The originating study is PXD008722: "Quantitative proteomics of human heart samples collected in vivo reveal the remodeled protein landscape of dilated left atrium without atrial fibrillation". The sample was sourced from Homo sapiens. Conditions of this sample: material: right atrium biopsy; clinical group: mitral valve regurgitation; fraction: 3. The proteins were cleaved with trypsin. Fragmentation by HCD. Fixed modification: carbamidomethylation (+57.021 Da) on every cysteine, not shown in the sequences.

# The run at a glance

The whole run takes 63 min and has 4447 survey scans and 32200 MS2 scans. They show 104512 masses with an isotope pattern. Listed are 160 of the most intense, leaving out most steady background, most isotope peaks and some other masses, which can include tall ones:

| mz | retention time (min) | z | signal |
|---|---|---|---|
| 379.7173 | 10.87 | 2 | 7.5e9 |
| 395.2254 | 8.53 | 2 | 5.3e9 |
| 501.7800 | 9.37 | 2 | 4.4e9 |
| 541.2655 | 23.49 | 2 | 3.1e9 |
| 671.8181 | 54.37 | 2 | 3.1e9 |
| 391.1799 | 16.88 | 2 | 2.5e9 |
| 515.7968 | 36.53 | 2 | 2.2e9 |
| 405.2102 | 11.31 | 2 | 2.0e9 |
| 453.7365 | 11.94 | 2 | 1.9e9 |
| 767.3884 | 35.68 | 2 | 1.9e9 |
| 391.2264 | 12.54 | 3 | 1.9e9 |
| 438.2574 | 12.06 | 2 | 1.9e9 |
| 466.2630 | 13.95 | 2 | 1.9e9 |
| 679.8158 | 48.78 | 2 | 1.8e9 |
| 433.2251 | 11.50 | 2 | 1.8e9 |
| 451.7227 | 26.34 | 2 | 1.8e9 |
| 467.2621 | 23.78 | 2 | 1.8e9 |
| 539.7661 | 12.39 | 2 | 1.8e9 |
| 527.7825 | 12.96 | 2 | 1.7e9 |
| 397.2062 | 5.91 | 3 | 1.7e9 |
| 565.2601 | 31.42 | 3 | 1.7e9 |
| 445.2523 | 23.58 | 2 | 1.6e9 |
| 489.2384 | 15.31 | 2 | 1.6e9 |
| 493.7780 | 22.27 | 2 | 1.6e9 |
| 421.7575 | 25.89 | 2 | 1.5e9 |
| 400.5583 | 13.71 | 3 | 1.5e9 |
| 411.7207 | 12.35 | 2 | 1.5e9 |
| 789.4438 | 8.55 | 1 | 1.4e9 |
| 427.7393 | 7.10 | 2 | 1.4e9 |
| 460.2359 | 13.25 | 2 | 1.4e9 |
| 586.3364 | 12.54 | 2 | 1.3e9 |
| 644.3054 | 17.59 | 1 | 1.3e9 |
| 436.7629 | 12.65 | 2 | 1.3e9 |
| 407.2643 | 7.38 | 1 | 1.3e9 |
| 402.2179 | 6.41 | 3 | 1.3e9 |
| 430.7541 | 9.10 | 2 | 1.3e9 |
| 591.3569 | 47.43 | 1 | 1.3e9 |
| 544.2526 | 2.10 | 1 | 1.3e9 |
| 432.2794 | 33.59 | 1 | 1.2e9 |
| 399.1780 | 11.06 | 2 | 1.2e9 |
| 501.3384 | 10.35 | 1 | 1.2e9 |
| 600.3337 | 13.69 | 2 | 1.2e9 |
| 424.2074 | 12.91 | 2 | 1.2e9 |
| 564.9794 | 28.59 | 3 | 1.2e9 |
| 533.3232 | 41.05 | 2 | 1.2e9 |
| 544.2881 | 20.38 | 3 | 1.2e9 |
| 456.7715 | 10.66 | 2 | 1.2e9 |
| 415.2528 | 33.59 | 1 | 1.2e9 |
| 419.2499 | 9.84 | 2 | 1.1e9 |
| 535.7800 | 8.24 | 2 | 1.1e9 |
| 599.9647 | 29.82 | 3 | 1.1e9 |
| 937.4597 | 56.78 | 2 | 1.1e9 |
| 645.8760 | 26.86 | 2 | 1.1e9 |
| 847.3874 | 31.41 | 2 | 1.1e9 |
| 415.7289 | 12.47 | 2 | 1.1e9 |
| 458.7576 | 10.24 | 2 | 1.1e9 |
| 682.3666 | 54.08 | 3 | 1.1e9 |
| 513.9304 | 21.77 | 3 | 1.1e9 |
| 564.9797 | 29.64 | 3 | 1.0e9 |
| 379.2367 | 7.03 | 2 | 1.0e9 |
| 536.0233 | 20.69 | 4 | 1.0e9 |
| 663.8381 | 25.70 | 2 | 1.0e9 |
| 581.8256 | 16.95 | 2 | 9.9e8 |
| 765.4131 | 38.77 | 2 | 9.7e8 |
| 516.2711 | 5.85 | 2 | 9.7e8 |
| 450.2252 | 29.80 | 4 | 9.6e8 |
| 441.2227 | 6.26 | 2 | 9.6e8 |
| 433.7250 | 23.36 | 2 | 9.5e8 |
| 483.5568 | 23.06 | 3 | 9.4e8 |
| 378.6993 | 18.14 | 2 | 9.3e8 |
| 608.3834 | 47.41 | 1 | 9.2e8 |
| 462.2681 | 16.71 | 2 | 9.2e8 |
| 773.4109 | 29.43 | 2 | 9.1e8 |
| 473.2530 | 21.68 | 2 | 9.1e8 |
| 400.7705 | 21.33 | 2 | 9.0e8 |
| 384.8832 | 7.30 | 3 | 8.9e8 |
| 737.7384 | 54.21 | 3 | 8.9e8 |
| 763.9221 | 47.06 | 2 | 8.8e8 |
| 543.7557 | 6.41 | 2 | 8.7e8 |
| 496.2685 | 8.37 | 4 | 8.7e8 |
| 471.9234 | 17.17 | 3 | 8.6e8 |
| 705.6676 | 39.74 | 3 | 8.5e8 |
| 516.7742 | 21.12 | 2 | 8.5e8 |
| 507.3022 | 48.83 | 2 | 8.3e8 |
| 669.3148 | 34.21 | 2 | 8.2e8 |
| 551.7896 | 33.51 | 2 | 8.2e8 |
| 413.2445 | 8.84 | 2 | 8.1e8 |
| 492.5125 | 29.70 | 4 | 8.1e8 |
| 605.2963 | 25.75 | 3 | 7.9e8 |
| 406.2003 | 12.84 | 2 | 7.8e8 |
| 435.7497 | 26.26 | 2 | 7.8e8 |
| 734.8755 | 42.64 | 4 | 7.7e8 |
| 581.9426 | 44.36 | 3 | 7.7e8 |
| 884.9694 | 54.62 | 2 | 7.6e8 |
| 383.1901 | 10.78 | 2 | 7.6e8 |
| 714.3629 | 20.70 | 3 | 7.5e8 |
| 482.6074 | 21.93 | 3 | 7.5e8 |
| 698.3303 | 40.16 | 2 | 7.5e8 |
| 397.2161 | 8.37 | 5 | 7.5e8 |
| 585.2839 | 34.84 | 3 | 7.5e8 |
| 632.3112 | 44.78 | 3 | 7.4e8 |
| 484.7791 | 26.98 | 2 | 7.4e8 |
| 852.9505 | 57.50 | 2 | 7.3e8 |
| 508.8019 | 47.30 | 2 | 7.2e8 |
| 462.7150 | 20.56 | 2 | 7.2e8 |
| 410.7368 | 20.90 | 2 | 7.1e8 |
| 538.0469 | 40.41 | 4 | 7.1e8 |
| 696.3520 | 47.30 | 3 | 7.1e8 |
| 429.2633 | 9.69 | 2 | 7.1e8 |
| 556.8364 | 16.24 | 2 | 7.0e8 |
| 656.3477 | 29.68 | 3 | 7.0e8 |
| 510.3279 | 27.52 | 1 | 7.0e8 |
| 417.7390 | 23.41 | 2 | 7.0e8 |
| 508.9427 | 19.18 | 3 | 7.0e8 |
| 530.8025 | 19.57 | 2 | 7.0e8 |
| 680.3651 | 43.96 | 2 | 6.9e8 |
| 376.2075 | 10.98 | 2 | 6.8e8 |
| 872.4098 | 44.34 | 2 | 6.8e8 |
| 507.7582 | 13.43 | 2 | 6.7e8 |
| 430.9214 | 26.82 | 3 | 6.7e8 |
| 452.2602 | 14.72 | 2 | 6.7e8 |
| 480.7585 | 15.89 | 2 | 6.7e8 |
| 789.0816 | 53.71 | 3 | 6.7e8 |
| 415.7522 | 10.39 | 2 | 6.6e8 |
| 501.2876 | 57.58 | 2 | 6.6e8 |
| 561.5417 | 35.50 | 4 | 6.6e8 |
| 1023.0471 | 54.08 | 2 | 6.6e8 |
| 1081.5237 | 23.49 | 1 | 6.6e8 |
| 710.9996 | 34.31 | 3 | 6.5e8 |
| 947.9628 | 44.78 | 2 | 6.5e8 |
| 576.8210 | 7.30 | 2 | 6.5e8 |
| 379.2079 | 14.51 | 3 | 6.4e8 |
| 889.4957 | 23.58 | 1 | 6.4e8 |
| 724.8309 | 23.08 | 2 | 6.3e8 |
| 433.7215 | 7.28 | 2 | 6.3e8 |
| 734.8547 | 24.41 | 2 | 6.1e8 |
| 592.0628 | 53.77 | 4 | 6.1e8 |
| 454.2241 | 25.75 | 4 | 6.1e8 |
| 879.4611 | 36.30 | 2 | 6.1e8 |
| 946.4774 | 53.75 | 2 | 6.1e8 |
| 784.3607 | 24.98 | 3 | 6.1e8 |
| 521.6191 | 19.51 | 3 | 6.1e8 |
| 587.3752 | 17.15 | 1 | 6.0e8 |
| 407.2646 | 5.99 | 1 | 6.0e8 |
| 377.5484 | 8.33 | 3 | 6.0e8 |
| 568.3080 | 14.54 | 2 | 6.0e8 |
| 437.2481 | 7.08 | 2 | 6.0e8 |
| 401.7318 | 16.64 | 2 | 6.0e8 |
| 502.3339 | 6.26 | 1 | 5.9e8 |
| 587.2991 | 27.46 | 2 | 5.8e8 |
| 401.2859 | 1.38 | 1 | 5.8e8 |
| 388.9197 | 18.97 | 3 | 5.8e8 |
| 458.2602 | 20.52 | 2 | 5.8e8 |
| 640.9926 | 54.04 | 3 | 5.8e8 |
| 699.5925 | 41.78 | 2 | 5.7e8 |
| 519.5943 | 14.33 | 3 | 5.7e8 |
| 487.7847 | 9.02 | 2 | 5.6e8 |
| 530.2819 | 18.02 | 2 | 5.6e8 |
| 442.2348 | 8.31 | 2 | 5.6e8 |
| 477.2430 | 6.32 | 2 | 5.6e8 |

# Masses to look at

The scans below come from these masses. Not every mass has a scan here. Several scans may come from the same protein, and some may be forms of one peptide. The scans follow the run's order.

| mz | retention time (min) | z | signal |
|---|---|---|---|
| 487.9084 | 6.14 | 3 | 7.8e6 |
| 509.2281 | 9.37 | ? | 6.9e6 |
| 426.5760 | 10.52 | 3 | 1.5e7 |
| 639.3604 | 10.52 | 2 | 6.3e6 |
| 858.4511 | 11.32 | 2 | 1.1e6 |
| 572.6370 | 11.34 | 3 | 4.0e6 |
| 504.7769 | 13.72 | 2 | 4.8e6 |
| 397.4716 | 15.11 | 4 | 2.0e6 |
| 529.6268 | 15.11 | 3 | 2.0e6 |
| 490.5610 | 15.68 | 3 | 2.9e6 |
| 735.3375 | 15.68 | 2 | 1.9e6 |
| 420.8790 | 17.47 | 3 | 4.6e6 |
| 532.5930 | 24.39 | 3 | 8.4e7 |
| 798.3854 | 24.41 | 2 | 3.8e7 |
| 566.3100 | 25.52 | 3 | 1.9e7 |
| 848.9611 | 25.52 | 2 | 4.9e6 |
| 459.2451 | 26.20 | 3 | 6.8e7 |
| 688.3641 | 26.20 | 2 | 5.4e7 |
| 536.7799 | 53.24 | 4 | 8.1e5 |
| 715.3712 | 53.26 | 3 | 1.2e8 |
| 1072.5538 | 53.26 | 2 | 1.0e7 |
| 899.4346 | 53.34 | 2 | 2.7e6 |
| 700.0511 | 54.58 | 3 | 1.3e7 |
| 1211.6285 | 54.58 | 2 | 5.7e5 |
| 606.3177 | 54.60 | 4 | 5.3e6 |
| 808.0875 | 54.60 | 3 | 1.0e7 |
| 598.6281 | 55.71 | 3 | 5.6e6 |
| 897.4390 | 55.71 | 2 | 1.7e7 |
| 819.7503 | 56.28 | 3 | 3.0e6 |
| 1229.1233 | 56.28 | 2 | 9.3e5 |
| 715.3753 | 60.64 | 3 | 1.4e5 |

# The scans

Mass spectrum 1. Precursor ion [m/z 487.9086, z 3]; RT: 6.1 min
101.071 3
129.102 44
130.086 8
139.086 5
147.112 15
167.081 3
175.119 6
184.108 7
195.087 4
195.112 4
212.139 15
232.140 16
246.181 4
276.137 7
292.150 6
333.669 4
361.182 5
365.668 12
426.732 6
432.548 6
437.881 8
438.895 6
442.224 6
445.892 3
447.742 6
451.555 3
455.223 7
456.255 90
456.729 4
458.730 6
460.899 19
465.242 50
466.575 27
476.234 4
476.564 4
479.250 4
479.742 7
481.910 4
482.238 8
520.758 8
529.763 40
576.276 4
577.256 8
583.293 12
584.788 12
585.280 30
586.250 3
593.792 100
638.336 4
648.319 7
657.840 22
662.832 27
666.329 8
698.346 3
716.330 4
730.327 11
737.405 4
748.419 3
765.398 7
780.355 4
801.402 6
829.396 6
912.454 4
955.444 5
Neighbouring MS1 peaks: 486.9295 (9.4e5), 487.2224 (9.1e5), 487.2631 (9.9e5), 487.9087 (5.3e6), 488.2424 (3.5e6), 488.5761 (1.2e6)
Peptide call: M[Oxidation]KQEPVRSEEGR (secure)
Explained peaks:
mz,ion
101.071,imm Q
175.119,y1
212.139,b2-CH4SO
232.140,y2
276.137,b2
361.182,y3
438.895,y11^3+
456.729,y8-NH3^2+
465.242,y8^2+
466.575,precursor-CH4SO^3+
520.758,y9-H2O^2+
529.763,y9^2+
577.256,y5
584.788,y10-H2O^2+
585.280,y10-NH3^2+
593.792,y10^2+
657.840,y11^2+
698.346,internal-PVRSEE
716.330,y6-NH3
912.454,y8-NH3

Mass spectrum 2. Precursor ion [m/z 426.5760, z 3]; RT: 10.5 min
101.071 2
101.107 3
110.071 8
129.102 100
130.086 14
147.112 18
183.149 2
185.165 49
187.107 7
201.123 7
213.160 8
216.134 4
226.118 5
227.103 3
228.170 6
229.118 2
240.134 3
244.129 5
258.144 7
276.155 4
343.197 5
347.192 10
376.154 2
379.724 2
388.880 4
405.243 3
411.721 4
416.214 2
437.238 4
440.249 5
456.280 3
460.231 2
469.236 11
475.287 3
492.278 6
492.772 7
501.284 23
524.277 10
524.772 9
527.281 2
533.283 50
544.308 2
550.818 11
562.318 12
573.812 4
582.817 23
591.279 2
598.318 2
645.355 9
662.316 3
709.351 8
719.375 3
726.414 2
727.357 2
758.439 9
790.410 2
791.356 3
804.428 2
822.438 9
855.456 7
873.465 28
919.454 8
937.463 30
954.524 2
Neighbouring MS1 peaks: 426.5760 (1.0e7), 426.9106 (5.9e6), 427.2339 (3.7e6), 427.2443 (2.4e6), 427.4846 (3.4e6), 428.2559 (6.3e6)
Peptide call: IVKDLM[Oxidation]SKAEK (secure)
Explained peaks:
mz,ion
101.107,imm K
129.102,y1-H2O
130.086,y1-NH3
147.112,y1
185.165,a2
201.123,internal-DL-CO
213.160,b2
216.134,internal-SK
228.170,internal-VK
229.118,internal-DL
244.129,internal-KD
258.144,y2-H2O
276.155,y2
343.197,internal-VKD
347.192,y3
376.154,internal-DLM[Oxidation]
379.724,y7-CH4SO^2+
388.880,y10^3+
405.243,precursor-CH4SO^3+
411.721,y7^2+
416.214,internal-SKAE
437.238,y8-CH4SO^2+
456.280,b4
460.231,y8-H2O^2+
469.236,y8^2+
475.287,y4
501.284,y9-CH4SO^2+
524.277,y9-H2O^2+
524.772,y9-NH3^2+
533.283,y9^2+
544.308,y5-H2O
550.818,y10-CH4SO^2+
562.318,y5
573.812,y10-H2O^2+
582.817,y10^2+
645.355,y6-CH4SO
709.351,y6
758.439,y7-CH4SO
804.428,y7-H2O
822.438,y7
873.465,y8-CH4SO
919.454,y8-H2O
937.463,y8

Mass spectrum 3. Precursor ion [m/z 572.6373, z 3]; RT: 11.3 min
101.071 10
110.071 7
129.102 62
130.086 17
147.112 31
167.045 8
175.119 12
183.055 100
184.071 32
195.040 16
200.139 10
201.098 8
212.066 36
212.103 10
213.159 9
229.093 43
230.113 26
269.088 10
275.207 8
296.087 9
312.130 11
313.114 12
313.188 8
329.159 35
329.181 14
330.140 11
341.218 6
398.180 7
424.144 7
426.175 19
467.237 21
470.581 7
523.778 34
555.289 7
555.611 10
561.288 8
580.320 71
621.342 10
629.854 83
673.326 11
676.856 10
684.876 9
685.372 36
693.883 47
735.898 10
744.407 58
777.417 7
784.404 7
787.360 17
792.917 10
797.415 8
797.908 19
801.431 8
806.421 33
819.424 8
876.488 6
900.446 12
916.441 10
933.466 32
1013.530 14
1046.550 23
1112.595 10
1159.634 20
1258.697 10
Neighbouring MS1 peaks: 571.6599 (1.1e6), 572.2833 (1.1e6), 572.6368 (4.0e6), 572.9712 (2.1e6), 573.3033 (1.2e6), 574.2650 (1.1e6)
Peptide call: NNTQVLINCRNNKK (secure)
Explained peaks:
mz,ion
101.071,imm Q
129.102,y1-H2O
130.086,y1-NH3
147.112,y1
201.098,a2
212.066,b2-NH3
212.103,internal-TQ-H2O
213.159,internal-VL
229.093,b2
230.113,internal-TQ
275.207,y2
312.130,b3-H2O
313.114,b3-NH3
329.181,internal-TQV
330.140,b3
341.218,internal-QVL
467.237,y7^2+
523.778,y8^2+
580.320,y9^2+
621.342,y10-NH3^2+
629.854,y10^2+
685.372,y11-NH3^2+
693.883,y11^2+
735.898,y12-NH3^2+
744.407,y12^2+
792.917,y13-NH3^2+
801.431,y13^2+
819.424,y6
916.441,y7-NH3
933.466,y7
1046.550,y8
1159.634,y9
1258.697,y10

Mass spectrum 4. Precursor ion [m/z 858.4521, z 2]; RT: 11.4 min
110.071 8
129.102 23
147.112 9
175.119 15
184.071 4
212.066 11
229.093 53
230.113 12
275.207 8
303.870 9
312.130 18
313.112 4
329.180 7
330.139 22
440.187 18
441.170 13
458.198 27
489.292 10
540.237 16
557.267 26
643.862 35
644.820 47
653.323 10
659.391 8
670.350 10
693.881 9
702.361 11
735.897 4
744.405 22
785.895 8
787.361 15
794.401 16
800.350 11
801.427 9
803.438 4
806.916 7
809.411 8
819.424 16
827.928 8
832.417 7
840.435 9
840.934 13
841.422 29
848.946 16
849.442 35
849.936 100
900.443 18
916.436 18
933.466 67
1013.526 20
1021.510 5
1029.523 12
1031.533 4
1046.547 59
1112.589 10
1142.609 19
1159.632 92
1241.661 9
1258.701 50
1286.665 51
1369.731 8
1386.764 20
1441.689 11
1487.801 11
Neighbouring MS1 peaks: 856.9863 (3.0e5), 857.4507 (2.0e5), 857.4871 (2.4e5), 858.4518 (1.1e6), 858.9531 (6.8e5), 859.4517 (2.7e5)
The same neutral mass as scan 3, at another charge and at about the same time. Shared peaks include that scan's y6, y7, y8, y9, y10, y11^2+, y12^2+ and y13^2+.
Peptide call: NNTQVLINCRNNKK (secure)
Explained peaks:
mz,ion
129.102,y1-H2O
147.112,y1
212.066,b2-NH3
229.093,b2
230.113,internal-TQ
275.207,y2
312.130,b3-H2O
313.112,b3-NH3
329.180,internal-TQV
330.139,b3
440.187,b4-H2O
441.170,b4-NH3
458.198,b4
540.237,b5-NH3
557.267,b5
653.323,b6-NH3
659.391,y5
670.350,b6
693.881,y11^2+
735.897,y12-NH3^2+
744.405,y12^2+
801.427,y13^2+
819.424,y6
849.442,precursor-H2O^2+
849.936,precursor-NH3^2+
916.436,y7-NH3
933.466,y7
1029.523,y8-NH3
1046.547,y8
1142.609,y9-NH3
1159.632,y9
1241.661,y10-NH3
1258.701,y10
1369.731,y11-NH3
1386.764,y11
1441.689,b12
1487.801,y12

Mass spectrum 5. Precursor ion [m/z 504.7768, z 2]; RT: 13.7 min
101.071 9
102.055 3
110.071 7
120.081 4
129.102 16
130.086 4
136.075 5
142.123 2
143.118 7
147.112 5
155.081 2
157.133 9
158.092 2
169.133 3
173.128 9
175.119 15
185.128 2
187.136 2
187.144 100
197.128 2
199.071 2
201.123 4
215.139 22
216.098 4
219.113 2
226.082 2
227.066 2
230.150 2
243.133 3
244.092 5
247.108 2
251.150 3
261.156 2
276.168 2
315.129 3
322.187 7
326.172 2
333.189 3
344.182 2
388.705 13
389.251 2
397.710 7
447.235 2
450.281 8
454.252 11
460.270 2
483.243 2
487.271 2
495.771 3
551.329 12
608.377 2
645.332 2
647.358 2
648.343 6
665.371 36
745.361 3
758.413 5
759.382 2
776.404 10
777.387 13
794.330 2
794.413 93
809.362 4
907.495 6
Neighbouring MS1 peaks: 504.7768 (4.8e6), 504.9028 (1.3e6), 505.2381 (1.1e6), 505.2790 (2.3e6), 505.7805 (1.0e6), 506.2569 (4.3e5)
Peptide call: TLENTKFR (secure)
Explained peaks:
mz,ion
102.055,imm E
120.081,imm F
158.092,y1-NH3
175.119,y1
187.144,a2
197.128,b2-H2O
215.139,b2
216.098,internal-NT
226.082,internal-EN-H2O
230.150,internal-TK
243.133,internal-LE
244.092,internal-EN
276.168,y4^2+
322.187,y2
326.172,b3-H2O
333.189,y5^2+
344.182,b3
388.705,y6-H2O^2+
397.710,y6^2+
450.281,y3
454.252,y7^2+
495.771,precursor-H2O^2+
551.329,y4
647.358,y5-H2O
648.343,y5-NH3
665.371,y5
776.404,y6-H2O
777.387,y6-NH3
794.413,y6
907.495,y7

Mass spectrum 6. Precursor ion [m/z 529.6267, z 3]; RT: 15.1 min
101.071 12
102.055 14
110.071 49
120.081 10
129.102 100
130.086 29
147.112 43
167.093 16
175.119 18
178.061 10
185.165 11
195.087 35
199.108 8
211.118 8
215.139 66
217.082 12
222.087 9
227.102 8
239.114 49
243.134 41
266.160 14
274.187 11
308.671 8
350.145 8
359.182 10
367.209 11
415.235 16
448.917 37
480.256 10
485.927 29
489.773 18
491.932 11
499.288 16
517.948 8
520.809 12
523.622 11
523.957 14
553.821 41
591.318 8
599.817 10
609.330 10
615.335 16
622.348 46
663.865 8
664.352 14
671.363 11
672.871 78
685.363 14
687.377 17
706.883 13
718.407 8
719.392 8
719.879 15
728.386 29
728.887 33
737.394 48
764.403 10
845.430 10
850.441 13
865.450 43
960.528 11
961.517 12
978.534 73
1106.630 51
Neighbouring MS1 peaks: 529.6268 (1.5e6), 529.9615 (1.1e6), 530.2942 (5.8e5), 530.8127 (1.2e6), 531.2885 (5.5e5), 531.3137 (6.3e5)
Peptide call: IETHKLTFRENAK (secure)
Explained peaks:
mz,ion
102.055,imm E
110.071,imm H
120.081,imm F
129.102,y1-H2O
130.086,y1-NH3
147.112,y1
211.118,internal-TH-CO
215.139,a2
239.114,internal-TH
243.134,b2
266.160,internal-HK
367.209,internal-THK
415.235,y10^3+
448.917,y11^3+
489.773,y8^2+
491.932,y12^3+
523.622,precursor-H2O^3+
523.957,precursor-H2O^3+ 13C
553.821,y9^2+
591.318,b5-H2O
609.330,b5
622.348,y10^2+
663.865,y11-H2O^2+
664.352,y11-NH3^2+
672.871,y11^2+
685.363,b11^2+
728.386,y12-H2O^2+
728.887,y12-H2O^2+ 13C
737.394,y12^2+
764.403,y6
865.450,y7
960.528,y8-H2O
961.517,y8-NH3
978.534,y8
1106.630,y9

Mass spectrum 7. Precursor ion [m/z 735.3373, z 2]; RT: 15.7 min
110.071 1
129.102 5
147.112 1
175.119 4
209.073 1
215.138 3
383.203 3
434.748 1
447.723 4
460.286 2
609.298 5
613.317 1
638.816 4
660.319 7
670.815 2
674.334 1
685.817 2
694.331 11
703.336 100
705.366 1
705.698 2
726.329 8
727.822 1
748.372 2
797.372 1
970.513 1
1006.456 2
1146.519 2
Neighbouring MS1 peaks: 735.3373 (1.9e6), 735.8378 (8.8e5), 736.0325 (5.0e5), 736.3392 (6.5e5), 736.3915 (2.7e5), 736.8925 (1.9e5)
Peptide call: ELGM[Oxidation]EERPYSSR (probable)
Explained peaks:
mz,ion
175.119,y1
215.138,a2
383.203,y6^2+
447.723,y7^2+
609.298,y5
638.816,y11-CH4SO^2+
670.815,y11^2+
703.336,precursor-CH4SO^2+
726.329,precursor-H2O^2+
748.372,y6-NH3
797.372,b7-CH4SO
1006.456,y8-NH3

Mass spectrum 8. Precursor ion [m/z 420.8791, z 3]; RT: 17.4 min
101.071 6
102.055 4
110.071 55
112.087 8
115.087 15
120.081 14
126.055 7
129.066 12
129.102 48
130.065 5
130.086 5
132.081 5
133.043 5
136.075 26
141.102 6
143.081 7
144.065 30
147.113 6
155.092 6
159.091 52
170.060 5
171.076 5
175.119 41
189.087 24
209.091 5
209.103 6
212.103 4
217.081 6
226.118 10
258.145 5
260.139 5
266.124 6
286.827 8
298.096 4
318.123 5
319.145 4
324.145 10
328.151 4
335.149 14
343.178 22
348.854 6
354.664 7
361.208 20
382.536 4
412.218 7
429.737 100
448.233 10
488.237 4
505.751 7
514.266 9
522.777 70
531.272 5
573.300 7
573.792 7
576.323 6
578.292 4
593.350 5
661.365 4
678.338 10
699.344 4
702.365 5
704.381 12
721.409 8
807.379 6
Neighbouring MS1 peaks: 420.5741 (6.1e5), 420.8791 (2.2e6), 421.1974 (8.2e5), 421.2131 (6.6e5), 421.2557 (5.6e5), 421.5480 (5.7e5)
Peptide call: DTWHQVYRR (secure)
Explained peaks:
mz,ion
101.071,imm Q
110.071,imm H
112.087,imm R-NH3
136.075,imm Y
159.091,imm W
175.119,y1
189.087,a2
217.081,b2
266.124,internal-HQ
286.827,y6^3+
324.145,internal-WH
348.854,y7^3+
361.208,y5^2+
382.536,y8^3+
429.737,y6^2+
514.266,y7-NH3^2+
522.777,y7^2+
573.300,y8^2+
576.323,y4-NH3
593.350,y4
704.381,y5-NH3
721.409,y5

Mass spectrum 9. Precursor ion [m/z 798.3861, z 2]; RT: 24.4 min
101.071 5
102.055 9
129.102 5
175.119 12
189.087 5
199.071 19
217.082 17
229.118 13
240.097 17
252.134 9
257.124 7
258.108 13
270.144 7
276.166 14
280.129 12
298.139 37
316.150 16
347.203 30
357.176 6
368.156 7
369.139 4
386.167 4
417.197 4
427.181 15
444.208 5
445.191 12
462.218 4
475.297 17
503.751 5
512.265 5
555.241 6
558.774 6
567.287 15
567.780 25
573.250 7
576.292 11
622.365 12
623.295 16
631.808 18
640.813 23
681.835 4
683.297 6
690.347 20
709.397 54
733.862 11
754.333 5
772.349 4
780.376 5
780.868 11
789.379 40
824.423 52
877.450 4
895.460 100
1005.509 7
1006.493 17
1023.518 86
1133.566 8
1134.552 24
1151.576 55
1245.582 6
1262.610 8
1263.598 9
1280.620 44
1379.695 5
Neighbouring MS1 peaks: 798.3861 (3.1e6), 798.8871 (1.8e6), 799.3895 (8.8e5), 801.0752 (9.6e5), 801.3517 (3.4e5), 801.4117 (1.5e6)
Peptide call: ESVEQQADSFKATR (secure)
Explained peaks:
mz,ion
101.071,imm Q
102.055,a1
175.119,y1
189.087,a2
199.071,b2-H2O
217.082,b2
229.118,internal-VE
240.097,internal-EQ-H2O
257.124,internal-QQ
258.108,internal-EQ
276.166,y2
298.139,b3-H2O
316.150,b3
347.203,y3
357.176,internal-VEQ
368.156,internal-EQQ-H2O
386.167,internal-EQQ
417.197,a4
427.181,b4-H2O
444.208,internal-SVEQ
445.191,b4
475.297,y4
503.751,y9-NH3^2+
512.265,y9^2+
555.241,b5-H2O
567.287,y10-H2O^2+
567.780,y10-NH3^2+
573.250,b5
576.292,y10^2+
622.365,y5
631.808,y11-H2O^2+
640.813,y11^2+
681.835,y12-NH3^2+
683.297,b6-H2O
690.347,y12^2+
709.397,y6
733.862,y13^2+
754.333,b7-H2O
772.349,b7
789.379,precursor-H2O^2+
824.423,y7
877.450,y8-H2O
895.460,y8
1005.509,y9-H2O
1006.493,y9-NH3
1023.518,y9
1133.566,y10-H2O
1134.552,y10-NH3
1151.576,y10
1262.610,y11-H2O
1263.598,y11-NH3
1280.620,y11
1379.695,y12

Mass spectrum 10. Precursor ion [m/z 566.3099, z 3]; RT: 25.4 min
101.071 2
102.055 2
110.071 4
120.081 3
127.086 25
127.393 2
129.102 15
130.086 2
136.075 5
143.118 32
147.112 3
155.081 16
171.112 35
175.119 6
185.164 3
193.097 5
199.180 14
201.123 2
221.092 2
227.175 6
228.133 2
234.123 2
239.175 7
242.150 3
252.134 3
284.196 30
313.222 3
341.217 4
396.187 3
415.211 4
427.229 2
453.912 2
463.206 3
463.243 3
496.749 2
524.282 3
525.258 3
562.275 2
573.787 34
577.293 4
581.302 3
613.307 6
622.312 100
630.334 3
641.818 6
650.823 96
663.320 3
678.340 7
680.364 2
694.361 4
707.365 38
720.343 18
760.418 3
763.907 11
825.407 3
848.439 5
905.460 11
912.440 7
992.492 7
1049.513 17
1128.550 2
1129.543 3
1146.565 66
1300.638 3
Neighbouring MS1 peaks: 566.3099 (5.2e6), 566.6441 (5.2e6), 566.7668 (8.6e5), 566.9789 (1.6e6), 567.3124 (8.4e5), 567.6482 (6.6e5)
Peptide call: AVILGPPGSGKGTVCQR (secure)
Explained peaks:
mz,ion
101.071,imm Q
127.086,internal-GP-CO
143.118,a2
155.081,internal-GP
171.112,b2
175.119,y1
199.180,internal-IL-CO
201.123,internal-TV
227.175,internal-IL
252.134,internal-GPP
284.196,b3
396.187,internal-PPGSG
427.229,internal-PGSGK
463.206,y3
496.749,y9^2+
524.282,internal-PPGSGK
525.258,y10^2+
562.275,y4
573.787,y11^2+
613.307,y12-H2O^2+
622.312,y12^2+
641.818,y13-H2O^2+
650.823,y13^2+
663.320,y5
707.365,y14^2+
720.343,y6
763.907,y15^2+
848.439,y7
905.460,y8
992.492,y9
1049.513,y10
1128.550,y11-H2O
1129.543,y11-NH3
1146.565,y11
1300.638,y13

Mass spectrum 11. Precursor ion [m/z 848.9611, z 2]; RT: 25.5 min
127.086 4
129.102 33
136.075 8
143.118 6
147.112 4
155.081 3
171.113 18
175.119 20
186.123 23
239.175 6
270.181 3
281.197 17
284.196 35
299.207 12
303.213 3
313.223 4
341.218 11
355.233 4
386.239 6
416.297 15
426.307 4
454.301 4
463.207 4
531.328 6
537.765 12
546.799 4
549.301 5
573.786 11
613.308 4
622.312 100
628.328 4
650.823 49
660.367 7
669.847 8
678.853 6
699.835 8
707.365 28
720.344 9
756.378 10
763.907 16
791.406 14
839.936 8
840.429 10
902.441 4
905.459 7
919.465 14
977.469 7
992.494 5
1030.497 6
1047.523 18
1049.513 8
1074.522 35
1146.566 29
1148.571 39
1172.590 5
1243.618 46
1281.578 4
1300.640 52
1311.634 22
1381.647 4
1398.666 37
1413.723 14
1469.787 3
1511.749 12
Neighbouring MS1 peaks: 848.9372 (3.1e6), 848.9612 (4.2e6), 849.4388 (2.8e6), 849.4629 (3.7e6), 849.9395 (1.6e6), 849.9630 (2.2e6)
The same neutral mass as scan 10, at another charge and at about the same time. The peaks in common include scan 10's y10, y11, y11^2+, y12^2+, y13, y13^2+, y14^2+ and y15^2+.
Peptide call: AVILGPPGSGKGTVCQR (secure)
Explained peaks:
mz,ion
127.086,internal-GP-CO
143.118,a2
155.081,internal-GP
171.113,b2
175.119,y1
186.123,internal-GK
284.196,b3
386.239,internal-KGTV
426.307,a5
454.301,b5
463.207,y3
573.786,y11^2+
613.308,y12-H2O^2+
622.312,y12^2+
650.823,y13^2+
707.365,y14^2+
720.344,y6
763.907,y15^2+
905.459,y8
992.494,y9
1049.513,y10
1146.566,y11
1243.618,y12
1300.640,y13
1413.723,y14

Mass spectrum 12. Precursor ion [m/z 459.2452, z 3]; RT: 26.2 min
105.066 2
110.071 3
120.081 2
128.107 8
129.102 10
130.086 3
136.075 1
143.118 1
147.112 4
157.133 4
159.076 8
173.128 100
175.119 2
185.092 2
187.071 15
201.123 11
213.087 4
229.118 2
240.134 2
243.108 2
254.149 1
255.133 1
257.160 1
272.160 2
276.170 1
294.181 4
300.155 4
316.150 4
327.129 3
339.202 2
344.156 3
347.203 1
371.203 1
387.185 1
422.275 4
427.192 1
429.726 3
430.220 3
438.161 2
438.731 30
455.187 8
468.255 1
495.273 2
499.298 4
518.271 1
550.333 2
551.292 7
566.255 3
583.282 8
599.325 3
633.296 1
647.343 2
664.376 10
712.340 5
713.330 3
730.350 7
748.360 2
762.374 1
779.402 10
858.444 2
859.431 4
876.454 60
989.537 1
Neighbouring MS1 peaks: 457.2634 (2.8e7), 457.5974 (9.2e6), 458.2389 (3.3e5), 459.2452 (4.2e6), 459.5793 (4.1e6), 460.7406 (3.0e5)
Peptide call: SIDAIPDNQKFK (secure)
Explained peaks:
mz,ion
120.081,imm F
129.102,y1-H2O
130.086,y1-NH3
147.112,y1
159.076,internal-DA-CO
173.128,a2
185.092,internal-PD-CO
187.071,internal-DA
201.123,b2
213.087,internal-PD
229.118,internal-ID
243.108,internal-NQ
257.160,internal-QK
276.170,y2-H2O
294.181,y2
300.155,internal-IDA
316.150,b3
327.129,internal-PDN
371.203,internal-NQK
387.185,b4
422.275,y3
429.726,y7-H2O^2+
430.220,y7-NH3^2+
438.731,y7^2+
455.187,internal-PDNQ
495.273,y8^2+
518.271,internal-NQKF
550.333,y4
583.282,internal-PDNQK
647.343,y5-NH3
664.376,y5
730.350,internal-PDNQKF
762.374,y6-NH3
779.402,y6
858.444,y7-H2O
859.431,y7-NH3
876.454,y7
989.537,y8

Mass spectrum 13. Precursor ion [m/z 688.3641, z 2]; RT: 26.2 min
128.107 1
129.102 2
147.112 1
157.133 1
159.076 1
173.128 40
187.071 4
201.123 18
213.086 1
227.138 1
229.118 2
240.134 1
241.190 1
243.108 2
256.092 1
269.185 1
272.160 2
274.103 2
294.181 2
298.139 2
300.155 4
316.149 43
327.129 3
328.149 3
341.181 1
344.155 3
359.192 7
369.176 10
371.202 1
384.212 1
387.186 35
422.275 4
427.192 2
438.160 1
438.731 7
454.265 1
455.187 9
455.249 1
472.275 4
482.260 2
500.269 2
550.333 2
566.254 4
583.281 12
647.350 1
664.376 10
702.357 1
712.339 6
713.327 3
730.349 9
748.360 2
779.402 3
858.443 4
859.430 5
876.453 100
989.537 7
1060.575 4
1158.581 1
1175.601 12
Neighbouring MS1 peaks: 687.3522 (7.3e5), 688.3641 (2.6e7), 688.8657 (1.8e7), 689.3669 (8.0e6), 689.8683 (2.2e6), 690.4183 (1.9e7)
Same neutral mass as scan 12, in a different charge state and at about the same time. Shared peaks include scan 12's y2, y3, y4, y5, y6, y7, y7^2+ and y8.
Peptide call: SIDAIPDNQKFK (secure)
Explained peaks:
mz,ion
129.102,y1-H2O
147.112,y1
159.076,internal-DA-CO
173.128,a2
187.071,internal-DA
201.123,b2
213.086,internal-PD
229.118,internal-ID
243.108,internal-NQ
294.181,y2
298.139,b3-H2O
300.155,internal-IDA
316.149,b3
327.129,internal-PDN
359.192,a4
369.176,b4-H2O
371.202,internal-NQK
387.186,b4
422.275,y3
438.731,y7^2+
455.187,internal-PDNQ
472.275,a5
482.260,b5-H2O
500.269,b5
550.333,y4
583.281,internal-PDNQK
647.350,y5-NH3
664.376,y5
730.349,internal-PDNQKF
779.402,y6
858.443,y7-H2O
859.430,y7-NH3
876.453,y7
989.537,y8
1060.575,y9
1158.581,y10-NH3
1175.601,y10

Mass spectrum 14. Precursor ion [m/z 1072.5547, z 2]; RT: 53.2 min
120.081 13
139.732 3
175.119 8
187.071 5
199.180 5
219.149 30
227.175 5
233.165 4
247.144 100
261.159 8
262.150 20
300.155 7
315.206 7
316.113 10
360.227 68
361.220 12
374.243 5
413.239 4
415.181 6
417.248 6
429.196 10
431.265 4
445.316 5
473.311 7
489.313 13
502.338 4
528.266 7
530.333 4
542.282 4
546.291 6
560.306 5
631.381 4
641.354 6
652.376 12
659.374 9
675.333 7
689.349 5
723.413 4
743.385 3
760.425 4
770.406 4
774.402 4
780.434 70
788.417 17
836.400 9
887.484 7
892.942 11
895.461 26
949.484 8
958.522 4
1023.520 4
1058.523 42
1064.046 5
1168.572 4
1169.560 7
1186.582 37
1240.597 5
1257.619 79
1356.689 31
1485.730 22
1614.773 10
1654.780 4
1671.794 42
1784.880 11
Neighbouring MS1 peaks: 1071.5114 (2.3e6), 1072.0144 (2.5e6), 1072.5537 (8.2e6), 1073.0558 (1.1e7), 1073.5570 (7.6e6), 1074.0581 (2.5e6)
Peptide call: VFLLGEEVAQYDGAYKVSR (secure)
Explained peaks:
mz,ion
120.081,imm F
175.119,y1
187.071,internal-GE
199.180,internal-LL-CO
219.149,a2
227.175,internal-LL
233.165,internal-FL-CO
247.144,b2
261.159,internal-FL
262.150,y2
300.155,internal-LGE
316.113,internal-GEE
360.227,b3
361.220,y3
374.243,internal-FLL
413.239,internal-LLGE
415.181,internal-GEEV
429.196,internal-LGEE
431.265,internal-FLLG
445.316,a4
473.311,b4
489.313,y4
502.338,a5
530.333,b5
631.381,a6
652.376,y5
659.374,b6
723.413,y6
760.425,a7
770.406,b7-H2O
780.434,y7
788.417,b7
836.400,y15^2+
887.484,b8
892.942,y16^2+
895.461,y8
949.484,y17^2+
958.522,b9
1058.523,y9
1064.046,precursor-NH3^2+
1168.572,y10-H2O
1169.560,y10-NH3
1186.582,y10
1240.597,y11-NH3
1257.619,y11
1356.689,y12
1485.730,y13
1614.773,y14
1654.780,y15-NH3
1671.794,y15
1784.880,y16

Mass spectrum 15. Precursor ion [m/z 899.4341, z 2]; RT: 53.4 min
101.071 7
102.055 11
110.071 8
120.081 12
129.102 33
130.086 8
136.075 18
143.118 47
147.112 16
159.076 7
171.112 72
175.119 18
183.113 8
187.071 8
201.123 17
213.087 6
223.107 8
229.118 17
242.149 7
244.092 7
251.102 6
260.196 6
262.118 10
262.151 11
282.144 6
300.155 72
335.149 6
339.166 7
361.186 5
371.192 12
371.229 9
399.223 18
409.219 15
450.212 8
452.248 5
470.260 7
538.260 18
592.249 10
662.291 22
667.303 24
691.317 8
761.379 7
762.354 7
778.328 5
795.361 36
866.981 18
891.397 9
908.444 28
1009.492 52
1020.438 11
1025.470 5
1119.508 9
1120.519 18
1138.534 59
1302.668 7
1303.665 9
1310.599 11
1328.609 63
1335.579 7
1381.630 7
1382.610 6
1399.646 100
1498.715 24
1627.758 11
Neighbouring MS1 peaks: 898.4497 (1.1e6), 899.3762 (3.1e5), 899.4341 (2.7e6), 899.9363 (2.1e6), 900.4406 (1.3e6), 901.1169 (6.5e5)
Peptide call: AVEVAW[Trp->Kynurenin]ETLQEEFSR (probable)
Explained peaks:
mz,ion
101.071,imm Q
102.055,imm E
120.081,imm F
143.118,a2
171.112,b2
175.119,y1
201.123,internal-VE-CO
229.118,internal-VE
242.149,internal-LQ
262.118,internal-AW[Trp->Kynurenin]
262.151,y2
282.144,b3-H2O
300.155,b3
361.186,internal-VAW[Trp->Kynurenin]
371.192,internal-LQE
371.229,a4
399.223,b4
409.219,y3
452.248,b5-H2O
470.260,b5
538.260,y4
667.303,y5
691.317,y11-H2O^2+
778.328,y6-NH3
795.361,y6
908.444,y7
1009.492,y8
1120.519,y9-H2O
1138.534,y9
1310.599,y10-H2O
1328.609,y10
1381.630,y11-H2O
1382.610,y11-NH3
1399.646,y11
1498.715,y12
1627.758,y13

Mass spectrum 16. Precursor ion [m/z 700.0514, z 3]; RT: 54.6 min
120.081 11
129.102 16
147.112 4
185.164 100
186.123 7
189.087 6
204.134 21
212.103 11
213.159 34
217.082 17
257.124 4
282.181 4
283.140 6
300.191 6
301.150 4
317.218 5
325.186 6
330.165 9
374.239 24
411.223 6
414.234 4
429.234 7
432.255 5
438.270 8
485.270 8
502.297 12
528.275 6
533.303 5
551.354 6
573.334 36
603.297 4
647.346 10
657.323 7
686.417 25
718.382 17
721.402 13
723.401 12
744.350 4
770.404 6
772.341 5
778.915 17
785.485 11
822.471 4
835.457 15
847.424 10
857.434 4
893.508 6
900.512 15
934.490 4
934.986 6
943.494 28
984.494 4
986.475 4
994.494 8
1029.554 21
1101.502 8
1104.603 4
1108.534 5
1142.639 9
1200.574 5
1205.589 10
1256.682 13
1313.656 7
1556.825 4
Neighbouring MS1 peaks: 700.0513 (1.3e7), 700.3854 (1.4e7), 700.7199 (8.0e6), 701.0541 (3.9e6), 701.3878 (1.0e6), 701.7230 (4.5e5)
Peptide call: VISELN[Deamidated]GKNIEDVIAQGIGK (secure)
Explained peaks:
mz,ion
129.102,y1-H2O
147.112,y1
185.164,a2
186.123,y2-H2O
189.087,internal-SE-CO
204.134,y2
213.159,b2
217.082,internal-SE
257.124,internal-AQG
282.181,b3-H2O
300.191,b3
301.150,internal-N[Deamidated]GK
317.218,y3
330.165,internal-ISE
374.239,y4
411.223,b4-H2O
414.234,internal-LN[Deamidated]GK
429.234,b4
485.270,y5-NH3
502.297,y5
573.334,y6
686.417,y7
721.402,y14^2+
770.404,y15-NH3^2+
778.915,y15^2+
785.485,y8
835.457,y16^2+
900.512,y9
934.490,y18-H2O^2+
934.986,y18-NH3^2+
943.494,y18^2+
1029.554,y10
1142.639,y11
1256.682,y12
1313.656,b12
1556.825,y15

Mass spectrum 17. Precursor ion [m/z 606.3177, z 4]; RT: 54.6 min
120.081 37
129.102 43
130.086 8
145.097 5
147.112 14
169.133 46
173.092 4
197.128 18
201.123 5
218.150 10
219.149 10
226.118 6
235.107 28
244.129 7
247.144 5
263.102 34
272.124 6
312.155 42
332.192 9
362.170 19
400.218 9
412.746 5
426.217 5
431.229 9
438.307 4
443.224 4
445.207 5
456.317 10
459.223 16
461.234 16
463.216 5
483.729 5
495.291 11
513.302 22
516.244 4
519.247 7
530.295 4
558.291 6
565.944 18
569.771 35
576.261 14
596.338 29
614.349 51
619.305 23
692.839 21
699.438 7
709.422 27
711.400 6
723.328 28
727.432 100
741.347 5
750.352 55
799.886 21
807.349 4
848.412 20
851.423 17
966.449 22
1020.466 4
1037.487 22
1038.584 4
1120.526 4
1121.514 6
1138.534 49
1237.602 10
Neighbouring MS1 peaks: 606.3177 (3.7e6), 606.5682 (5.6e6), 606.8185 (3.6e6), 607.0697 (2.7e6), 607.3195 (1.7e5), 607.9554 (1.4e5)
Peptide call: N[Deamidated]GVKITLPVDFVTADKFDENAK (secure)
Explained peaks:
mz,ion
120.081,imm F
129.102,y1-H2O
130.086,y1-NH3
145.097,internal-TA-CO
147.112,y1
169.133,internal-PV-CO
173.092,internal-TA
197.128,internal-PV
201.123,y2-NH3
218.150,y2
219.149,internal-FV-CO
235.107,internal-DF-CO
244.129,a3
247.144,internal-FV
263.102,internal-DF
272.124,b3
312.155,internal-PVD
332.192,y3
362.170,y6^2+
400.218,b4
412.746,b8^2+
426.217,y7^2+
443.224,y4-H2O
456.317,internal-KITL
459.223,internal-PVDF
461.234,y4
463.216,internal-DFVT
483.729,y8^2+
495.291,b5-H2O
513.302,b5
519.247,y9^2+
558.291,internal-PVDFV
565.944,y15^3+
569.771,y10^2+
576.261,y5
596.338,b6-H2O
614.349,b6
619.305,y11^2+
692.839,y12^2+
699.438,a7
709.422,b7-H2O
723.328,y6
727.432,b7
741.347,y13-H2O^2+
750.352,y13^2+
799.886,y14^2+
848.412,y15^2+
851.423,y7
966.449,y8
1020.466,y9-NH3
1037.487,y9
1038.584,b10
1120.526,y10-H2O
1121.514,y10-NH3
1138.534,y10
1237.602,y11

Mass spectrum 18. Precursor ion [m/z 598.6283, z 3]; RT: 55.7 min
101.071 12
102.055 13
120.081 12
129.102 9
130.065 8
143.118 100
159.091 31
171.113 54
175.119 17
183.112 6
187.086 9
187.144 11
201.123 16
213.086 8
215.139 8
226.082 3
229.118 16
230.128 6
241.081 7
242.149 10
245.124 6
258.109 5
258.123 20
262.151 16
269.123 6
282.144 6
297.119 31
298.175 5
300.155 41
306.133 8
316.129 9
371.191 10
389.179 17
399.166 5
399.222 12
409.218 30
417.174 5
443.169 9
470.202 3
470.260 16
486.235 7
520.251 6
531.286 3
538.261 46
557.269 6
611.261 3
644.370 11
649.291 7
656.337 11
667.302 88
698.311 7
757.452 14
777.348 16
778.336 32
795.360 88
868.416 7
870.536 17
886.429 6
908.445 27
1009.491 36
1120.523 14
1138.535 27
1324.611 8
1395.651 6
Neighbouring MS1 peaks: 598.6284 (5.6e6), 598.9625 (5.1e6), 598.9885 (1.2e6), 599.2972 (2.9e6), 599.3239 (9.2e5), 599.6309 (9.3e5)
Compared with scan 15, this peptide measures about 3.99 Da lighter. The peaks in common include scan 15's y2, y3, y4, y5, y6, y7, y8 and y9. Moved by the same mass: scan 15's y10 to 1324.611, y11 to 1395.651.
Peptide call: AVEVAWETLQEEFSR (secure)
Explained peaks:
mz,ion
101.071,imm Q
102.055,imm E
120.081,imm F
143.118,a2
159.091,imm W
171.113,b2
175.119,y1
187.144,internal-TL-CO
201.123,internal-VE-CO
215.139,internal-TL
229.118,internal-VE
230.128,internal-AW-CO
242.149,internal-LQ
245.124,y2-NH3
258.109,internal-QE
258.123,internal-AW
262.151,y2
282.144,b3-H2O
300.155,b3
316.129,internal-WE
371.191,internal-LQE
389.179,y6-H2O^2+
399.166,internal-WET-H2O
399.222,b4
409.218,y3
417.174,internal-WET
470.260,b5
486.235,internal-EVAW
520.251,y4-H2O
538.261,y4
649.291,y5-H2O
656.337,b6
667.302,y5
777.348,y6-H2O
778.336,y6-NH3
795.360,y6
868.416,b8-H2O
886.429,b8
908.445,y7
1009.491,y8
1120.523,y9-H2O
1138.535,y9
1324.611,y10
1395.651,y11

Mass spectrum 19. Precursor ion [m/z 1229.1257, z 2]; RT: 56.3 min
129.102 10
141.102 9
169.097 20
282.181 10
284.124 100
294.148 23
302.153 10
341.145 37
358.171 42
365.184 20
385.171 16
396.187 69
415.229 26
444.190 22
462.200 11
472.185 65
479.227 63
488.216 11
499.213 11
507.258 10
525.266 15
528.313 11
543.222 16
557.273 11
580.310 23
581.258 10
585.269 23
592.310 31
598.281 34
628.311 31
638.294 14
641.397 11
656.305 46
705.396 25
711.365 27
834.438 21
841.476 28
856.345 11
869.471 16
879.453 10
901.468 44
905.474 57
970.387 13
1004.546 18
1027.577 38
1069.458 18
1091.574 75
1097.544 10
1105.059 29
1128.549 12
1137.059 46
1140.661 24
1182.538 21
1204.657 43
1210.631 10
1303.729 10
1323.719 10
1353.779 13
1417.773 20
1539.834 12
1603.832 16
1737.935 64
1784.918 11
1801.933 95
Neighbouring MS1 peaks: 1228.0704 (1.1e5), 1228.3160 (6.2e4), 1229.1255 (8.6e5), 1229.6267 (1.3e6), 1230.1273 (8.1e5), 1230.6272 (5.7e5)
Peptide call: LAPAN[Deamidated]GMPTGENVISVAELINAM[Oxidation]K (probable)
Explained peaks:
mz,ion
129.102,y1-H2O
141.102,internal-AP-CO
169.097,internal-AP
282.181,b3
284.124,internal-PAN[Deamidated]
294.148,y2
341.145,internal-PAN[Deamidated]G
365.184,y3
385.171,internal-PTGE
415.229,y4-CH4SO
462.200,y4-NH3
472.185,internal-PAN[Deamidated]GM
479.227,y4
499.213,internal-PTGEN
507.258,b6-H2O
525.266,b6
528.313,y5-CH4SO
592.310,y5
598.281,internal-PTGENV
628.311,a7
638.294,b7-H2O
641.397,y6-CH4SO
656.305,b7
705.396,y6
834.438,y7
841.476,y8-CH4SO
869.471,y17-CH4SO^2+
901.468,y17^2+
905.474,y8
1004.546,y9
1027.577,y10-CH4SO
1091.574,y10
1105.059,y22-CH4SO^2+
1128.549,y22-NH3^2+
1137.059,y22^2+
1140.661,y11-CH4SO
1204.657,y11
1303.729,y12
1353.779,y13-CH4SO
1417.773,y13
1539.834,y15-CH4SO
1603.832,y15
1737.935,y17-CH4SO
1784.918,y17-NH3
1801.933,y17

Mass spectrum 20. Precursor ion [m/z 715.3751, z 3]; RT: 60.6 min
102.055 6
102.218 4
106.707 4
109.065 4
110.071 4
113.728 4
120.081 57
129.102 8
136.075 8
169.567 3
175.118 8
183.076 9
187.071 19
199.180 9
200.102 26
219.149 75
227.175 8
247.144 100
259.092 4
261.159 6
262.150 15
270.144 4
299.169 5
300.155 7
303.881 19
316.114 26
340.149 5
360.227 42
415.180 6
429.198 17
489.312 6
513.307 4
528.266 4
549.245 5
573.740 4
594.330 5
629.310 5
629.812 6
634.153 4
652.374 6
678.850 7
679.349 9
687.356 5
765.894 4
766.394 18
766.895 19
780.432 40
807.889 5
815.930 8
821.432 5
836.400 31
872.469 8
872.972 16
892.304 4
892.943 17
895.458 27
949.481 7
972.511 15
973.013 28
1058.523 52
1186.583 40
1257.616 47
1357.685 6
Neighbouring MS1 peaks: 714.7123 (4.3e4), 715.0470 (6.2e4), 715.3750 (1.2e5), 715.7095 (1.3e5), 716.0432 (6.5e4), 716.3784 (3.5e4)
The same neutral mass as scan 14, in a different charge state, but 7 min later. The peaks in common include that scan's y7, y8, y9, y10, y11, y15^2+, y16^2+ and y17^2+.
Peptide call: VFLLGEEVAQYDGAYKVSR (secure)
Explained peaks:
mz,ion
102.055,imm E
120.081,imm F
136.075,imm Y
175.118,y1
187.071,internal-GE
199.180,internal-LL-CO
200.102,internal-AQ
219.149,a2
227.175,internal-LL
247.144,b2
259.092,internal-EE
261.159,internal-FL
262.150,y2
299.169,internal-VAQ
300.155,internal-LGE
316.114,internal-GEE
360.227,b3
415.180,internal-GEEV
429.198,internal-LGEE
489.312,y4
629.310,y11^2+
629.812,y11^2+ 13C
652.374,y5
678.850,y12^2+
679.349,y12^2+ 13C
780.432,y7
807.889,y14^2+
836.400,y15^2+
892.943,y16^2+
895.458,y8
949.481,y17^2+
1058.523,y9
1186.583,y10
1257.616,y11

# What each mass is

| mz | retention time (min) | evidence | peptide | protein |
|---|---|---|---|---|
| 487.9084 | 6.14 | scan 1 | M[Oxidation]KQEPVRSEEGR | RHOC |
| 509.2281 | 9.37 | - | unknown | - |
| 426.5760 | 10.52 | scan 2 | IVKDLM[Oxidation]SKAEK | PGK1 |
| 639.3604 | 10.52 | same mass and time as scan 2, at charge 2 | IVKDLM[Oxidation]SKAEK | PGK1 |
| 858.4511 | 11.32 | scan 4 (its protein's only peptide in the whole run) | NNTQVLINCRNNKK | SNRPD2 (rests on one peptide) |
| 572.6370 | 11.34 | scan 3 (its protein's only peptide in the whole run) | NNTQVLINCRNNKK | SNRPD2 (rests on one peptide) |
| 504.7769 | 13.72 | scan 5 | TLENTKFR | EEFSEC |
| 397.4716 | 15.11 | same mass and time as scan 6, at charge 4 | IETHKLTFRENAK | MAPT |
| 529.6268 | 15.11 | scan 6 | IETHKLTFRENAK | MAPT |
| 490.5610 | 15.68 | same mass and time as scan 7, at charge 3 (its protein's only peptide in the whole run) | ELGM[Oxidation]EERPYSSR | ADPRS (rests on one peptide) |
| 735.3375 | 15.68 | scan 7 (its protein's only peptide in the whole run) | ELGM[Oxidation]EERPYSSR | ADPRS (rests on one peptide) |
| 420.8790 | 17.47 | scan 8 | DTWHQVYRR | OPA1 |
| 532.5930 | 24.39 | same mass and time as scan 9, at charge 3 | ESVEQQADSFKATR | OPA1 |
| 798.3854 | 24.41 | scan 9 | ESVEQQADSFKATR | OPA1 |
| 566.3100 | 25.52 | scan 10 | AVILGPPGSGKGTVCQR | AK4 |
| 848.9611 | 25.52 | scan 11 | AVILGPPGSGKGTVCQR | AK4 |
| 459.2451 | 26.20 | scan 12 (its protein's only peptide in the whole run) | SIDAIPDNQKFK | CAPZB (rests on one peptide) |
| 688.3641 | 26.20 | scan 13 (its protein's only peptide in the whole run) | SIDAIPDNQKFK | CAPZB (rests on one peptide) |
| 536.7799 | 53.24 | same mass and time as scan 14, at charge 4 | VFLLGEEVAQYDGAYKVSR | PDHB |
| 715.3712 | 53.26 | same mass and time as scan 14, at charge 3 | VFLLGEEVAQYDGAYKVSR | PDHB |
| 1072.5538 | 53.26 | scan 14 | VFLLGEEVAQYDGAYKVSR | PDHB |
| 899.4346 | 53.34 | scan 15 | AVEVAW[Trp->Kynurenin]ETLQEEFSR | OPA1 |
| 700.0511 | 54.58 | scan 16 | VISELN[Deamidated]GKNIEDVIAQGIGK | RPLP2 |
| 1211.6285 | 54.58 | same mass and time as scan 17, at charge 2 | N[Deamidated]GVKITLPVDFVTADKFDENAK | PGK1 |
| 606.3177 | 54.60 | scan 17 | N[Deamidated]GVKITLPVDFVTADKFDENAK | PGK1 |
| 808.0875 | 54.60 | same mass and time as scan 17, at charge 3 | N[Deamidated]GVKITLPVDFVTADKFDENAK | PGK1 |
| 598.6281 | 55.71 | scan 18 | AVEVAWETLQEEFSR | OPA1 |
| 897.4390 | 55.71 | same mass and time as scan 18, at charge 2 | AVEVAWETLQEEFSR | OPA1 |
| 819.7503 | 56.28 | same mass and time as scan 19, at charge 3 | LAPAN[Deamidated]GMPTGENVISVAELINAM[Oxidation]K | LETM1 |
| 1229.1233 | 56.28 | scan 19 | LAPAN[Deamidated]GMPTGENVISVAELINAM[Oxidation]K | LETM1 |
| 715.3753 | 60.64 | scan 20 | VFLLGEEVAQYDGAYKVSR | PDHB |

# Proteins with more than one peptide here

- Scans 2 and 17: 2 peptides of Phosphoglycerate kinase 1 (PGK1, P00558). These scans cover residues 265-297 of its 417 residues.
- Scans 8, 9, 15 and 18: 3 peptides of Dynamin-like GTPase OPA1, mitochondrial (OPA1, O60313). These scans cover residues 558-571, 669-683 and 835-843 of its 960 residues.